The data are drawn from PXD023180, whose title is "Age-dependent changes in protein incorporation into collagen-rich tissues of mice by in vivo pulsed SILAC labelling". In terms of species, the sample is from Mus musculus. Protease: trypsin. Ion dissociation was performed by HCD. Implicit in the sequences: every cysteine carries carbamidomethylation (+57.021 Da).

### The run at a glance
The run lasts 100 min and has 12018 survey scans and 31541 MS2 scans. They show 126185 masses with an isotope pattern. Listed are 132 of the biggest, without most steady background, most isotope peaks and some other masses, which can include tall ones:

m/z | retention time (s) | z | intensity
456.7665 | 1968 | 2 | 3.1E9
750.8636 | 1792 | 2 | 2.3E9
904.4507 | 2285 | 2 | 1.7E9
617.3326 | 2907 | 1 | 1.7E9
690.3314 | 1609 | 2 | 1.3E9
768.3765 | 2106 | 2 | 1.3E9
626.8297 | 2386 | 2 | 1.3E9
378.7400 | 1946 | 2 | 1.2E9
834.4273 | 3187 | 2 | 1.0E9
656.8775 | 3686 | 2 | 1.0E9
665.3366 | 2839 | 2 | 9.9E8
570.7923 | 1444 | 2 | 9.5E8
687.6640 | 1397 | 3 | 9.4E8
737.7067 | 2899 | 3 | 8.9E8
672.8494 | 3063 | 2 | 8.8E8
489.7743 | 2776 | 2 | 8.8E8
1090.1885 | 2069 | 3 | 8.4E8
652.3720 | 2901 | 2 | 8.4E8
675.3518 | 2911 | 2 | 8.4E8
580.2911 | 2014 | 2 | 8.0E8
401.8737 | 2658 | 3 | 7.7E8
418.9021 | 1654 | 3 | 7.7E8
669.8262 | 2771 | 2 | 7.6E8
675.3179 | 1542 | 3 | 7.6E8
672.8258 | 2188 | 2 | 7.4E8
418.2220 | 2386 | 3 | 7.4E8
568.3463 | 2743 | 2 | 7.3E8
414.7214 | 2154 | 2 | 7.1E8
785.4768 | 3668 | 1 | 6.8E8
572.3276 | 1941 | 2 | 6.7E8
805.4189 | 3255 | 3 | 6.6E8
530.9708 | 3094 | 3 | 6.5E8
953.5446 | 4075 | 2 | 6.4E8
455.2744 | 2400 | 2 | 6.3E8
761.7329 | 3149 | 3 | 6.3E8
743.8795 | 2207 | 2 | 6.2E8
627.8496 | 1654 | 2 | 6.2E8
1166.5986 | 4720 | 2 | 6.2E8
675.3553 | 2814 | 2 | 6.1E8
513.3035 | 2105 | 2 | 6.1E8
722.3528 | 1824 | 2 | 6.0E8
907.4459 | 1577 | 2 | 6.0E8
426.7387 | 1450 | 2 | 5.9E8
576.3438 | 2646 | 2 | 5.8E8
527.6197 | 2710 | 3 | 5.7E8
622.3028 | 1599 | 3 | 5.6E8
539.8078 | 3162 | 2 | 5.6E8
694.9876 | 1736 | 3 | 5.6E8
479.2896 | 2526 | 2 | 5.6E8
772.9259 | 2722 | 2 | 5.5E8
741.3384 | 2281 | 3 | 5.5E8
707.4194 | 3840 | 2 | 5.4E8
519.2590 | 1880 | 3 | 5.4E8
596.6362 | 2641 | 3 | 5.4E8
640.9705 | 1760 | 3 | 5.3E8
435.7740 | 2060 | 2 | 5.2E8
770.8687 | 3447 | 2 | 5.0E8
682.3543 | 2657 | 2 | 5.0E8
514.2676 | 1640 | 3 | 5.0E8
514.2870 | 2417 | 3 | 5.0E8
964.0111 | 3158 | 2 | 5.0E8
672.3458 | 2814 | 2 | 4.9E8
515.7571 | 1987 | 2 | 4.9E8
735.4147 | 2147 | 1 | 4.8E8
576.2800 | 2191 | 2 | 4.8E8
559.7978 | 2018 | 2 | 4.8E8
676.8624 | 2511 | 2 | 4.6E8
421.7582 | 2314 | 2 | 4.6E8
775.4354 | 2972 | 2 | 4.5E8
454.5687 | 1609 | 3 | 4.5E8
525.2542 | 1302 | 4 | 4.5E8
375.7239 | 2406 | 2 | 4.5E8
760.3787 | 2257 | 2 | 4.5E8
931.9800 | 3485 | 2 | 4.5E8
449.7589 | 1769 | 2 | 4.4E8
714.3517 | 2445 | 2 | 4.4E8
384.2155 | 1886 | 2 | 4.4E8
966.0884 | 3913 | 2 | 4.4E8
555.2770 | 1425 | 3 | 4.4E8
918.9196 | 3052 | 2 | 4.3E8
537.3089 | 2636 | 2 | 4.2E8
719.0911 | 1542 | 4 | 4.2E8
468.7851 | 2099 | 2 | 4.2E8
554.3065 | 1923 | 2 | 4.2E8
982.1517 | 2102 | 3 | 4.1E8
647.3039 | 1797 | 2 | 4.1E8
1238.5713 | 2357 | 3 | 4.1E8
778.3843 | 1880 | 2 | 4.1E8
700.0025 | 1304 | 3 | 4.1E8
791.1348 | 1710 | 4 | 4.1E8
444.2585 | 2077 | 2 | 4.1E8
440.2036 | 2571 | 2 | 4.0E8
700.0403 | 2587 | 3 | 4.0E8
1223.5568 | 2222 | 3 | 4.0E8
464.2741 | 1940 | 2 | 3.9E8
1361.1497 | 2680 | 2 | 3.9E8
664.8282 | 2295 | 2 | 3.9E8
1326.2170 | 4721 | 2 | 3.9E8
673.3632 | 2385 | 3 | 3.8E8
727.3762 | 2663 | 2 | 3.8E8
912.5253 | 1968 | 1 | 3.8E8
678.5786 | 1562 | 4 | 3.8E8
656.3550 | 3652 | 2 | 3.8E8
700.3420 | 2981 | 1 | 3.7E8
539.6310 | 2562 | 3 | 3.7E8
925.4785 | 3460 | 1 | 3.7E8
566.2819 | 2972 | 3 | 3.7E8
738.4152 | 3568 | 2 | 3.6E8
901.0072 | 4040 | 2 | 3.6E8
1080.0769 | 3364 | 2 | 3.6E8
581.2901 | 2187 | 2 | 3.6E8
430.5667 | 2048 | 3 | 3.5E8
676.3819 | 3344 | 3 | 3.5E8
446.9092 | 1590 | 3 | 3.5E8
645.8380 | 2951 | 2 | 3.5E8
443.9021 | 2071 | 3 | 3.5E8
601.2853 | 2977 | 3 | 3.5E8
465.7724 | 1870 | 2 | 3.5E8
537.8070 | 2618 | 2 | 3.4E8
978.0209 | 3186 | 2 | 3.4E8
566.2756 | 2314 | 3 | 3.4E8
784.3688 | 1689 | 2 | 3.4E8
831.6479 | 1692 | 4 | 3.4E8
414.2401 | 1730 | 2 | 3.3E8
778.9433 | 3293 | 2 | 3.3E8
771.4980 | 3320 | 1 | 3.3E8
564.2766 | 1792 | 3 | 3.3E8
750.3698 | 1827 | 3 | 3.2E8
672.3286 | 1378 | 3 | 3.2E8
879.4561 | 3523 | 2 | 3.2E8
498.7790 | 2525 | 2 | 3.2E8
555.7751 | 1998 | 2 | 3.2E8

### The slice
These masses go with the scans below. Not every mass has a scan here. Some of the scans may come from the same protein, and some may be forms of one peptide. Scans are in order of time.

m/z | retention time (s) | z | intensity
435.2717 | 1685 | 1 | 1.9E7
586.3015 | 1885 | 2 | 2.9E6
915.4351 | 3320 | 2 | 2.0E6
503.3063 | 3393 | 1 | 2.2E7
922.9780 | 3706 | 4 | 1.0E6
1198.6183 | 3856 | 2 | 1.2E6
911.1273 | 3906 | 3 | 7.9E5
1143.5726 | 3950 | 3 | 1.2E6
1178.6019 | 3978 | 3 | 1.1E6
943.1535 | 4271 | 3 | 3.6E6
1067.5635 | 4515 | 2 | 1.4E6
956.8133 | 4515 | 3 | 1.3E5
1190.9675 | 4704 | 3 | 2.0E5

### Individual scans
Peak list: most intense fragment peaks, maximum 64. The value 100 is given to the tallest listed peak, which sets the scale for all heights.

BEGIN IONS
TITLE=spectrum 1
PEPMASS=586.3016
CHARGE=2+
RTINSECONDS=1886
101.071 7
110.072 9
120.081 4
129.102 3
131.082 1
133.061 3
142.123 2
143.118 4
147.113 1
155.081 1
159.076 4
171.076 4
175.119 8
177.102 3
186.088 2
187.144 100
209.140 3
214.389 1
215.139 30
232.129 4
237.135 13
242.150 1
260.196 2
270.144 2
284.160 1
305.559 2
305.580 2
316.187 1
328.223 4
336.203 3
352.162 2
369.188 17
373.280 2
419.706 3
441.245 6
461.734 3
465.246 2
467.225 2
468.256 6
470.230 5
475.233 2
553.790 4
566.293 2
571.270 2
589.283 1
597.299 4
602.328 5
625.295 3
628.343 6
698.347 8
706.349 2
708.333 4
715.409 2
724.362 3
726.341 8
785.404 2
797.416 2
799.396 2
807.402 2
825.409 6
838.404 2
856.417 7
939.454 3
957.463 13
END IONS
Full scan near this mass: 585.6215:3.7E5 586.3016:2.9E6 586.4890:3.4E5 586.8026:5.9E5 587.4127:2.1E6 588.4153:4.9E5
Fragment assignments:
133.061 → y1
232.129 → y2
369.188 → y3
468.256 → y4
597.299 → y5
698.347 → y6
799.396 → y7
856.417 → y8
957.463 → y9
215.139 → b2
316.187 → b3
352.162 → y3-NH3
838.404 → y8-H2O
419.706 → y8-H2O^2+
939.454 → y9-H2O
470.230 → y9-H2O^2+
785.404 → b8-H2O
461.734 → b9-H2O^2+
187.144 → a2
131.082 → int(TG-CO)
159.076 → int(TG)
209.140 → int(VH-CO)
237.135 → int(VH)
336.203 → int(VHV)
465.246 → int(EVHV)
467.225 → int(TEVH)
110.072 → immonium H
Match: TLTGTTEVHVN, probability 99%
From: Collagen alpha-3(VI) chain (Col6a3, E9PWQ3)

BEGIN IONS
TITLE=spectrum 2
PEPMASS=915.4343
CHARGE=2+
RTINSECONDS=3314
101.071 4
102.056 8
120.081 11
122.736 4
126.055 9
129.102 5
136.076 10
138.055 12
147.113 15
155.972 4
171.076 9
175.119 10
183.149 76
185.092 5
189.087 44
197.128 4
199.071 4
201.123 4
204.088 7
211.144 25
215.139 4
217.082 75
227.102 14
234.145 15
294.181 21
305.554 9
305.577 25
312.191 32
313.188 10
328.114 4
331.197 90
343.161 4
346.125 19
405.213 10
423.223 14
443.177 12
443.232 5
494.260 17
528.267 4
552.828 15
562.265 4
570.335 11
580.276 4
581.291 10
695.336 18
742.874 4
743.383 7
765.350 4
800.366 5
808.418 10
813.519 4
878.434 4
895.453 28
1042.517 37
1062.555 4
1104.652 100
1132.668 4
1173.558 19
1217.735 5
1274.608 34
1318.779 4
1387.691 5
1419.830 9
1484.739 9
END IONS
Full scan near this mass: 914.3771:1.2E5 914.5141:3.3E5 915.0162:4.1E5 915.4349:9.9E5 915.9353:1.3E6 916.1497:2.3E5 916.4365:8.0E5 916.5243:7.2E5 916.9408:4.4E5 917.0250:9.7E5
Fragment assignments:
147.113 → y1
234.145 → y2
331.197 → y3
494.260 → y4
581.291 → y5
695.336 → y6
808.418 → y7
895.453 → y8
1042.517 → y9
1173.558 → y10
1274.608 → y11
1387.691 → y12
1484.739 → y13
742.874 → y13^2+
217.082 → b2
346.125 → b3
443.177 → b4
129.102 → y1-H2O
313.188 → y3-H2O
199.071 → b2-H2O
328.114 → b3-H2O
189.087 → a2
183.149 → int(PI-CO)
185.092 → int(PS)
197.128 → int(IT-H2O)
201.123 → int(SL)
211.144 → int(PI)
215.139 → int(IT)
227.102 → int(EP)
294.181 → int(PIT-H2O)
312.191 → int(PIT)
443.232 → int(PITM)
102.056 → immonium E
120.081 → immonium F
136.076 → immonium Y
743.383 → y13^2+ 13C
Match: SEEPITMFSLNSYPSK, probability 99%
From: Collagen alpha-3(VI) chain (Col6a3, E9PWQ3)

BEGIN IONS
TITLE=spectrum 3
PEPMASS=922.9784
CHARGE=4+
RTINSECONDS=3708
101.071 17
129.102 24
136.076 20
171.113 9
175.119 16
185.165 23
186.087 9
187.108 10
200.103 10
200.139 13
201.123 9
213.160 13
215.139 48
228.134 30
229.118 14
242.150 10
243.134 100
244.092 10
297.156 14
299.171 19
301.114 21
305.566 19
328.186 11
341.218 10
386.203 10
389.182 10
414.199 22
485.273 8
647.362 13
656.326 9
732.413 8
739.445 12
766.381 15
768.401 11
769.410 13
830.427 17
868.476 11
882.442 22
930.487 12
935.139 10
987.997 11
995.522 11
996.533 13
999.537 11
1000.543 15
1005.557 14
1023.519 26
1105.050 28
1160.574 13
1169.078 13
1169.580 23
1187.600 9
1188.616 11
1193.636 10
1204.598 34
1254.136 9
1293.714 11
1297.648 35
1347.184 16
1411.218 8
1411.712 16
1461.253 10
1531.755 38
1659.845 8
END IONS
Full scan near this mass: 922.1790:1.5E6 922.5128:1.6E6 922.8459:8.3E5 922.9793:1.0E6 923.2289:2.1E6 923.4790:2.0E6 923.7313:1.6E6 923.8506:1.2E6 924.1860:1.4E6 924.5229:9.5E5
Fragment assignments:
175.119 → y1
768.401 → y6
882.442 → y7
995.522 → y8
1531.755 → y12
766.381 → y12^2+
1659.845 → y13
830.427 → y13^2+
930.487 → y15^2+
987.997 → y16^2+
1023.519 → y17^2+
1105.050 → y18^2+
1169.078 → y19^2+
1204.598 → y20^2+
1254.136 → y21^2+
1297.648 → y22^2+
1347.184 → y23^2+
1411.218 → y24^2+
243.134 → b2
656.326 → b6
769.410 → b7
868.476 → b8
996.533 → b9
1461.253 → b26^2+
1160.574 → y19-NH3^2+
215.139 → a2
171.113 → int(IG)
185.165 → int(LV-CO)
186.087 → int(GQ)
187.108 → int(VS)
200.103 → int(AQ)
200.139 → int(VQ-CO)
201.123 → int(TV)
213.160 → int(LV)
228.134 → int(VQ)
229.118 → int(DL)
244.092 → int(QD)
299.171 → int(IGQ)
301.114 → int(GQD)
328.186 → int(DLV)
341.218 → int(LVQ)
386.203 → int(SVAQ)
414.199 → int(IGQD)
101.071 → immonium Q
136.076 → immonium Y
1169.580 → y19^2+ 13C
1411.712 → y24^2+ 13C
Match: LEIGQDLVQVSVAQYADTVKPEFYLNSYTNKR, probability 99%
From: Collagen alpha-3(VI) chain (Col6a3, E9PWQ3)

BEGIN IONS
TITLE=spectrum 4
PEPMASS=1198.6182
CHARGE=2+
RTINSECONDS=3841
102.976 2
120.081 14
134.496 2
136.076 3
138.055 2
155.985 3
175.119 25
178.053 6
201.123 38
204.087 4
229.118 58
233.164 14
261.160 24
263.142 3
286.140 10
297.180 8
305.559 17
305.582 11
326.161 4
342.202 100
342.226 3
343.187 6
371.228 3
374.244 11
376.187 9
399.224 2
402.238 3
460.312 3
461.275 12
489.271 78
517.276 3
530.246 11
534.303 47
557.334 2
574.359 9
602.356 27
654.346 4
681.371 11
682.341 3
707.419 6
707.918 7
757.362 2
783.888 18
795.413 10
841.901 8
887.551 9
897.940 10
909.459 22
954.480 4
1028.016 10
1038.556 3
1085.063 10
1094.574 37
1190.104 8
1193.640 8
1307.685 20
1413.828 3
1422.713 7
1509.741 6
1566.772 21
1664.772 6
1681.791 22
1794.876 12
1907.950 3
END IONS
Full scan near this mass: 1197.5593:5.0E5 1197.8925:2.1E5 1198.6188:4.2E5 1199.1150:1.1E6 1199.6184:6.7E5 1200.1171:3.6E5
Fragment assignments:
175.119 → y1
534.303 → y4
681.371 → y5
795.413 → y6
909.459 → y7
1094.574 → y9
1193.640 → y10
1307.685 → y11
654.346 → y11^2+
1422.713 → y12
1509.741 → y13
1566.772 → y14
783.888 → y14^2+
1681.791 → y15
1794.876 → y16
897.940 → y16^2+
1907.950 → y17
954.480 → y17^2+
1028.016 → y18^2+
229.118 → b2
342.202 → b3
489.271 → b4
602.356 → b5
517.276 → y4-NH3
1664.772 → y15-NH3
201.123 → a2
461.275 → a4
574.359 → a5
1190.104 → p-NH3^2+
233.164 → int(IF-CO)
261.160 → int(IF)
263.142 → int(YV)
286.140 → int(LDG)
374.244 → int(IIF)
399.224 → int(LLDG)
120.081 → immonium F
136.076 → immonium Y
Match: DIIFLLDGSDNVGKNNFPYVR, probability 99%
From: Collagen alpha-3(VI) chain (Col6a3, E9PWQ3)

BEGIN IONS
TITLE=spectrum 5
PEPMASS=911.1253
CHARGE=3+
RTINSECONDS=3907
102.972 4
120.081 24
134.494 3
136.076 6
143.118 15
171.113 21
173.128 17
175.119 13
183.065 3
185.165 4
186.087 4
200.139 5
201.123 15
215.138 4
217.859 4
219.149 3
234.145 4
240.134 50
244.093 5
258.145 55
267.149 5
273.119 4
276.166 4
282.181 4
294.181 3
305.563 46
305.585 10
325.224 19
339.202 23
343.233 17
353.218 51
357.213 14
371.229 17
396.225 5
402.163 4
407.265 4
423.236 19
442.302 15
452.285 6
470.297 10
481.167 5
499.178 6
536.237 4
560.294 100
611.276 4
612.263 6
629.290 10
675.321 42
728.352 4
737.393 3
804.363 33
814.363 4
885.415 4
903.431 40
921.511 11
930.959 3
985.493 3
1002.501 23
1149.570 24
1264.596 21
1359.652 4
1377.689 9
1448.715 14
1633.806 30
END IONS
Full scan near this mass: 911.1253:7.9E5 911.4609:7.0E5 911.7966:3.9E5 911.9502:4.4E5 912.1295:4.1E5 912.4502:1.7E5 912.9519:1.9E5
Fragment assignments:
175.119 → y1
276.166 → y2
423.236 → y3
560.294 → y4
675.321 → y5
804.363 → y6
903.431 → y7
1002.501 → y8
1149.570 → y9
1264.596 → y10
1377.689 → y11
1448.715 → y12
1633.806 → y14
930.959 → y16^2+
171.113 → b2
258.145 → b3
371.229 → b4
470.297 → b5
985.493 → b11
885.415 → y7-H2O
240.134 → b3-H2O
353.218 → b4-H2O
452.285 → b5-H2O
143.118 → a2
343.233 → a4
442.302 → a5
173.128 → int(LS-CO)
186.087 → int(AN)
201.123 → int(LS)
244.093 → int(GGE)
273.119 → int(SAN)
357.213 → int(SLVG)
402.163 → int(ESAN)
120.081 → immonium F
Match: GLSLVGGESANIGQALDFVVEN(deam)HFTR, probability 99%
From: Collagen alpha-3(VI) chain (Col6a3, E9PWQ3)

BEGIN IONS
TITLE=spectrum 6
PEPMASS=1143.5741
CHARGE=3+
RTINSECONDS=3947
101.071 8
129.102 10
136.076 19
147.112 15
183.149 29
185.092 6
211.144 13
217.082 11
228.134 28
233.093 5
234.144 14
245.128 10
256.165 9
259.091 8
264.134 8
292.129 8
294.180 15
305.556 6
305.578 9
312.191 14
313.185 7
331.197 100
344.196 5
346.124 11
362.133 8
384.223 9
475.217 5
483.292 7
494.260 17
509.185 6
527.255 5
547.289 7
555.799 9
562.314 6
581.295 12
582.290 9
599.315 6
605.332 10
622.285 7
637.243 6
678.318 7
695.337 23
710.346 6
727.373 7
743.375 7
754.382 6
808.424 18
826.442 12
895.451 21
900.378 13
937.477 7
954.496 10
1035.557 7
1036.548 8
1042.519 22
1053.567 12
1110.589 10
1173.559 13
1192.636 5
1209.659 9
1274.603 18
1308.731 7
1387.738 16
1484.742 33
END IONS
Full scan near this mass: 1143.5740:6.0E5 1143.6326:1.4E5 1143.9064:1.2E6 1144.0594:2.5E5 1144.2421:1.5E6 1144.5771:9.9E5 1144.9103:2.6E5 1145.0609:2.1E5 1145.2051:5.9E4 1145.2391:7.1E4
Relative to scan 2, the neutral mass is about 1598.85 Da heavier. Shared peaks include that scan's y5, y6, y7, y8, y9, y10, y11 and y13.
Fragment assignments:
147.112 → y1
234.144 → y2
331.197 → y3
494.260 → y4
581.295 → y5
695.337 → y6
808.424 → y7
895.451 → y8
1042.519 → y9
1173.559 → y10
1274.603 → y11
1484.742 → y13
599.315 → b6
727.373 → b7
826.442 → b8
954.496 → b9
1053.567 → b10
1110.589 → b11
1209.659 → b12
1308.731 → b13
129.102 → y1-H2O
313.185 → y3-H2O
582.290 → b6-NH3
710.346 → b7-NH3
937.477 → b9-NH3
1035.557 → b10-H2O
1036.548 → b10-NH3
1192.636 → b12-NH3
183.149 → int(PI-CO)
185.092 → int(PS)
211.144 → int(PI)
217.082 → int(SE)
228.134 → int(QV)
233.093 → int(TM)
256.165 → int(VGV)
259.091 → int(EE)
264.134 → int(QY-CO)
292.129 → int(QY)
294.180 → int(PIT-H2O)
312.191 → int(PIT)
346.124 → int(SEE)
384.223 → int(VQVG)
509.185 → int(YSEE)
101.071 → immonium Q
136.076 → immonium Y
Match: LSVGNQQVQVGVVQYSEEPITMFSLNSYPSK, probability 99%
From: Collagen alpha-3(VI) chain (Col6a3, E9PWQ3)

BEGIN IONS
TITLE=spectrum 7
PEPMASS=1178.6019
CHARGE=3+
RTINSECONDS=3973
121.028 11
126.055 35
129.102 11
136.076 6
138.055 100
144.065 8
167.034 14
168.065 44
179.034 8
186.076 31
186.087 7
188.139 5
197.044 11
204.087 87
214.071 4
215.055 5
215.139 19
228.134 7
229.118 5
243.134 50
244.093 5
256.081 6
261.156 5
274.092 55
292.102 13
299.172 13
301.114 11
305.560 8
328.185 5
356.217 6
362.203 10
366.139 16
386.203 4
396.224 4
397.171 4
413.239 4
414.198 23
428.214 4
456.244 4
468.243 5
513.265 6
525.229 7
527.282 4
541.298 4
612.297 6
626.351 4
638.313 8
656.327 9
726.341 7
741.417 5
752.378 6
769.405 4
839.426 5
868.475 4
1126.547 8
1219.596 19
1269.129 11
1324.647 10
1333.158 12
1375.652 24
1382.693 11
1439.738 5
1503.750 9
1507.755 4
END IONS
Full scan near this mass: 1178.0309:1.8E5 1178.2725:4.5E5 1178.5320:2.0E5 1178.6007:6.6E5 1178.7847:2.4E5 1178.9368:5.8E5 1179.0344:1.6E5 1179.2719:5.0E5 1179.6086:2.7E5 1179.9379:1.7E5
Fragment assignments:
261.156 → y2
362.203 → y3
612.297 → y5
726.341 → y6
839.426 → y7
1375.652 → y11
1503.750 → y12
752.378 → y12^2+
1126.547 → y19^2+
1219.596 → y21^2+
1269.129 → y22^2+
1333.158 → y23^2+
1382.693 → y24^2+
243.134 → b2
356.217 → b3
413.239 → b4
541.298 → b5
656.327 → b6
769.405 → b7
868.475 → b8
129.102 → y1-H2O
1324.647 → y23-NH3^2+
638.313 → b6-H2O
215.139 → a2
741.417 → a7
299.172 → int(IGQ)
301.114 → int(GQD)
328.185 → int(DLV)
386.203 → int(SVAQ)
414.198 → int(IGQD)
428.214 → int(EIGQ)
456.244 → int(QDLV)
136.076 → immonium Y
Match: LEIGQDLVQVSVAQYADTVKPEFYLNSYTNK as its M+1 isotope, probability 90%
From: Collagen alpha-3(VI) chain (Col6a3, E9PWQ3)

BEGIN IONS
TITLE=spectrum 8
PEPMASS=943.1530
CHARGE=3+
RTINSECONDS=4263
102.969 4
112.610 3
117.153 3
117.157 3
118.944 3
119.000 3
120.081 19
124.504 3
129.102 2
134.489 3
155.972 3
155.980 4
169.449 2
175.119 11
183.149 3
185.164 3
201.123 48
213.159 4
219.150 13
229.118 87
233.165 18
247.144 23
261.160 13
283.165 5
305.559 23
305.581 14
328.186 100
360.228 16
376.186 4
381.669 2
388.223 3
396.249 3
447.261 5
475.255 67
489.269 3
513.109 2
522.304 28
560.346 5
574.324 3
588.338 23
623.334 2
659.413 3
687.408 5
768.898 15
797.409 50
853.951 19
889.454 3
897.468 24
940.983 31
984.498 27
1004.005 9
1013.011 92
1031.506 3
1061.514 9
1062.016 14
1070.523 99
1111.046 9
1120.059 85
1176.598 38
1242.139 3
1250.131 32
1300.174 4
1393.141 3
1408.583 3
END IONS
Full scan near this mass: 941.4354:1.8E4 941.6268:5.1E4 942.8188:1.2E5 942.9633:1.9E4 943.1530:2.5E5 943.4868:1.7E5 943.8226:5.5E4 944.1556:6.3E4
Fragment assignments:
175.119 → y1
522.304 → y4
768.898 → y13^2+
797.409 → y14^2+
853.951 → y15^2+
897.468 → y16^2+
940.983 → y17^2+
984.498 → y18^2+
1013.011 → y19^2+
1070.523 → y20^2+
1120.059 → y21^2+
1176.598 → y22^2+
1250.131 → y23^2+
229.118 → b2
328.186 → b3
475.255 → b4
588.338 → b5
687.408 → b6
1004.005 → y19-H2O^2+
1061.514 → y20-H2O^2+
1062.016 → y20-NH3^2+
1111.046 → y21-H2O^2+
201.123 → a2
447.261 → a4
560.346 → a5
659.413 → a6
185.164 → int(IV-CO)
213.159 → int(IV)
219.150 → int(VF-CO)
233.165 → int(FL-CO)
247.144 → int(VF)
261.160 → int(FL)
360.228 → int(IVF)
120.081 → immonium F
Match: DIVFLVDGSSSLGPSNFNAIRDFVTR as its M+1 isotope, probability 85%
From: Collagen alpha-3(VI) chain (Col6a3, E9PWQ3)

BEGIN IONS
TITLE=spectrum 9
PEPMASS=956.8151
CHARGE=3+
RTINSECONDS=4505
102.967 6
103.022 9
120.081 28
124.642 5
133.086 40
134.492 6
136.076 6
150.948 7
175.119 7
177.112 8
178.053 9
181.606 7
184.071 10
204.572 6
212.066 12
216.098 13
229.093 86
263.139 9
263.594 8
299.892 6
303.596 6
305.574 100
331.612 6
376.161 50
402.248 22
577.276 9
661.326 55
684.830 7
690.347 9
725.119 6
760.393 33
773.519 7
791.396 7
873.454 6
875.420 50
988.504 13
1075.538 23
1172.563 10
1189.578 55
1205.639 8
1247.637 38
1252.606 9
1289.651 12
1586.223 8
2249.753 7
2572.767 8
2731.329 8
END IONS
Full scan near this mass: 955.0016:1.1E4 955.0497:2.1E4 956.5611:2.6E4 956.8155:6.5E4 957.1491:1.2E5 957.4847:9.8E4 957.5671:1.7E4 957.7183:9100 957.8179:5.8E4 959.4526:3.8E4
Fragment assignments:
175.119 → y1
402.248 → y3
661.326 → y6
760.393 → y7
875.420 → y8
988.504 → y9
1075.538 → y10
1189.578 → y11
229.093 → b2
376.161 → b3
577.276 → b9^2+
1252.606 → b10
1172.563 → y11-NH3
212.066 → b2-NH3
216.098 → int(TN)
263.139 → int(YV)
120.081 → immonium F
136.076 → immonium Y
Match: NNFPYVRDFVTNLVNSLDVGSDNIR, probability 99%
From: Collagen alpha-3(VI) chain (Col6a3, E9PWQ3)

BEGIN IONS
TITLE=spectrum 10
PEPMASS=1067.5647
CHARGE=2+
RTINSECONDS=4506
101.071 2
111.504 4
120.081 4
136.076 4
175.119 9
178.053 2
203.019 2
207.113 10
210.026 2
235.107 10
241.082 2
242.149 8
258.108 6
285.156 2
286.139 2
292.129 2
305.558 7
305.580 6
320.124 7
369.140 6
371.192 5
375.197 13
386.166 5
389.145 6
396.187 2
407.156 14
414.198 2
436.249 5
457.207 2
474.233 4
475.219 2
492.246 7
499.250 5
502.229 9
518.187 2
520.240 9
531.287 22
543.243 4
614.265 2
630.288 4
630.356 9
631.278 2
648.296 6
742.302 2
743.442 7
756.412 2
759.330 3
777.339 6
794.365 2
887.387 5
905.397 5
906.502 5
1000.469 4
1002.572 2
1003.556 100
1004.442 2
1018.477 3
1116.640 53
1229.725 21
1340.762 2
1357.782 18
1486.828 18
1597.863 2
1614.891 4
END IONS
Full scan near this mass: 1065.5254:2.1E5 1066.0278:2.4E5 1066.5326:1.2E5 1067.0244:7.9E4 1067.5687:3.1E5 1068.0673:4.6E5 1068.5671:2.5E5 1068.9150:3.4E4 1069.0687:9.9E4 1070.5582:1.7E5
Fragment assignments:
175.119 → y1
375.197 → y3
531.287 → y5
630.356 → y6
743.442 → y7
906.502 → y8
1003.556 → y9
1116.640 → y10
1229.725 → y11
1357.782 → y12
1486.828 → y13
1614.891 → y14
235.107 → b2
292.129 → b3
407.156 → b4
520.240 → b5
648.296 → b6
777.339 → b7
905.397 → b8
1018.477 → b9
1340.762 → y12-NH3
1597.863 → y14-NH3
389.145 → b4-H2O
502.229 → b5-H2O
630.288 → b6-H2O
631.278 → b6-NH3
759.330 → b7-H2O
887.387 → b8-H2O
1000.469 → b9-H2O
207.113 → a2
492.246 → a5
242.149 → int(LQ)
258.108 → int(QE)
286.139 → int(GDL)
320.124 → int(FGD)
371.192 → int(LQE)
386.166 → int(QEQ)
414.198 → int(GDLQ)
499.250 → int(LQEQ)
101.071 → immonium Q
120.081 → immonium F
136.076 → immonium Y
Match: SFGDLQEQILPYLVGVAQ(deam)R, probability 95%
From: Collagen alpha-3(VI) chain (Col6a3, E9PWQ3)

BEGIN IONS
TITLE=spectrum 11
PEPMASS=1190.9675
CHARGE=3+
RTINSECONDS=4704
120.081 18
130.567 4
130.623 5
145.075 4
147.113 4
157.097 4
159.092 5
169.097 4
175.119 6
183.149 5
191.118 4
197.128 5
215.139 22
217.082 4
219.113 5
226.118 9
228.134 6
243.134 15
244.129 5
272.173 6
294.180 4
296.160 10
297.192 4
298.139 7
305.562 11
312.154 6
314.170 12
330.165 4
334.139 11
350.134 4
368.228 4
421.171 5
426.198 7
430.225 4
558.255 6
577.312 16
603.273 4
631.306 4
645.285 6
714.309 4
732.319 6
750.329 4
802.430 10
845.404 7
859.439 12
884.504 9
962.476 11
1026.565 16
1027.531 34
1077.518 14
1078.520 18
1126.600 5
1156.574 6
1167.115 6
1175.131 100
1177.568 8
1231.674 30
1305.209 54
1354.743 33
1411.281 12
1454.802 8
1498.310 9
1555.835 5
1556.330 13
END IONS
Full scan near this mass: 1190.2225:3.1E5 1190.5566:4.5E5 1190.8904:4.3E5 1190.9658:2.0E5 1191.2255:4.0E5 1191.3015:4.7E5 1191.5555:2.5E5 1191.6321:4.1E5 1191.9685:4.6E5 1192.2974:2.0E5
Fragment assignments:
175.119 → y1
884.504 → y8
1026.565 → y18^2+
1126.600 → y20^2+
1175.131 → y21^2+
1231.674 → y22^2+
1305.209 → y23^2+
1354.743 → y24^2+
1411.281 → y25^2+
1454.802 → y26^2+
1498.310 → y27^2+
1555.835 → y28^2+
243.134 → b2
314.170 → b3
750.329 → b7
962.476 → b9
368.228 → y3-NH3
296.160 → b3-H2O
558.255 → b5-H2O
645.285 → b6-H2O
732.319 → b7-H2O
845.404 → b8-H2O
215.139 → a2
169.097 → int(PA)
191.118 → int(AF-CO)
219.113 → int(AF)
298.139 → int(PAE)
334.139 → int(AFD)
350.134 → int(FDS)
421.171 → int(AFDS)
120.081 → immonium F
1556.330 → y28^2+ 13C
Match: EIAFDSSLVFIPAEFRPAPLQNMLPSLMAPLR, probability 90%
From: Collagen alpha-3(VI) chain (Col6a3, E9PWQ3)

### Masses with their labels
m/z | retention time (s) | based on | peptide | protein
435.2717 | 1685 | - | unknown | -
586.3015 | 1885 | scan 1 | TLTGTTEVHVN | Col6a3
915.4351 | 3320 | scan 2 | SEEPITMFSLNSYPSK | Col6a3
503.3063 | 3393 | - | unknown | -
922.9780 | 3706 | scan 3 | LEIGQDLVQVSVAQYADTVKPEFYLNSYTNKR | Col6a3
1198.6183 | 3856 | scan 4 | DIIFLLDGSDNVGKNNFPYVR | Col6a3
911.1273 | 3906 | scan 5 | GLSLVGGESANIGQALDFVVEN(deam)HFTR | Col6a3
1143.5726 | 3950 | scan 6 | LSVGNQQVQVGVVQYSEEPITMFSLNSYPSK | Col6a3
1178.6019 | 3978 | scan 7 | LEIGQDLVQVSVAQYADTVKPEFYLNSYTNK as its M+1 isotope | Col6a3
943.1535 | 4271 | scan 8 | DIVFLVDGSSSLGPSNFNAIRDFVTR as its M+1 isotope | Col6a3
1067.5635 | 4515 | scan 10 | SFGDLQEQILPYLVGVAQ(deam)R | Col6a3
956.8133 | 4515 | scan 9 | NNFPYVRDFVTNLVNSLDVGSDNIR | Col6a3
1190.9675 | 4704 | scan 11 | EIAFDSSLVFIPAEFRPAPLQNMLPSLMAPLR | Col6a3

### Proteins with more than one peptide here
- Scans 1, 2, 3, 4, 5, 6, 7, 8, 9, 10 and 11: 11 peptides of Collagen alpha-3(VI) chain (Col6a3, E9PWQ3). These scans cover residues 271-301, 310-335, 406-424, 444-469, 474-505, 593-635 and 638-676 of its 3284 residues.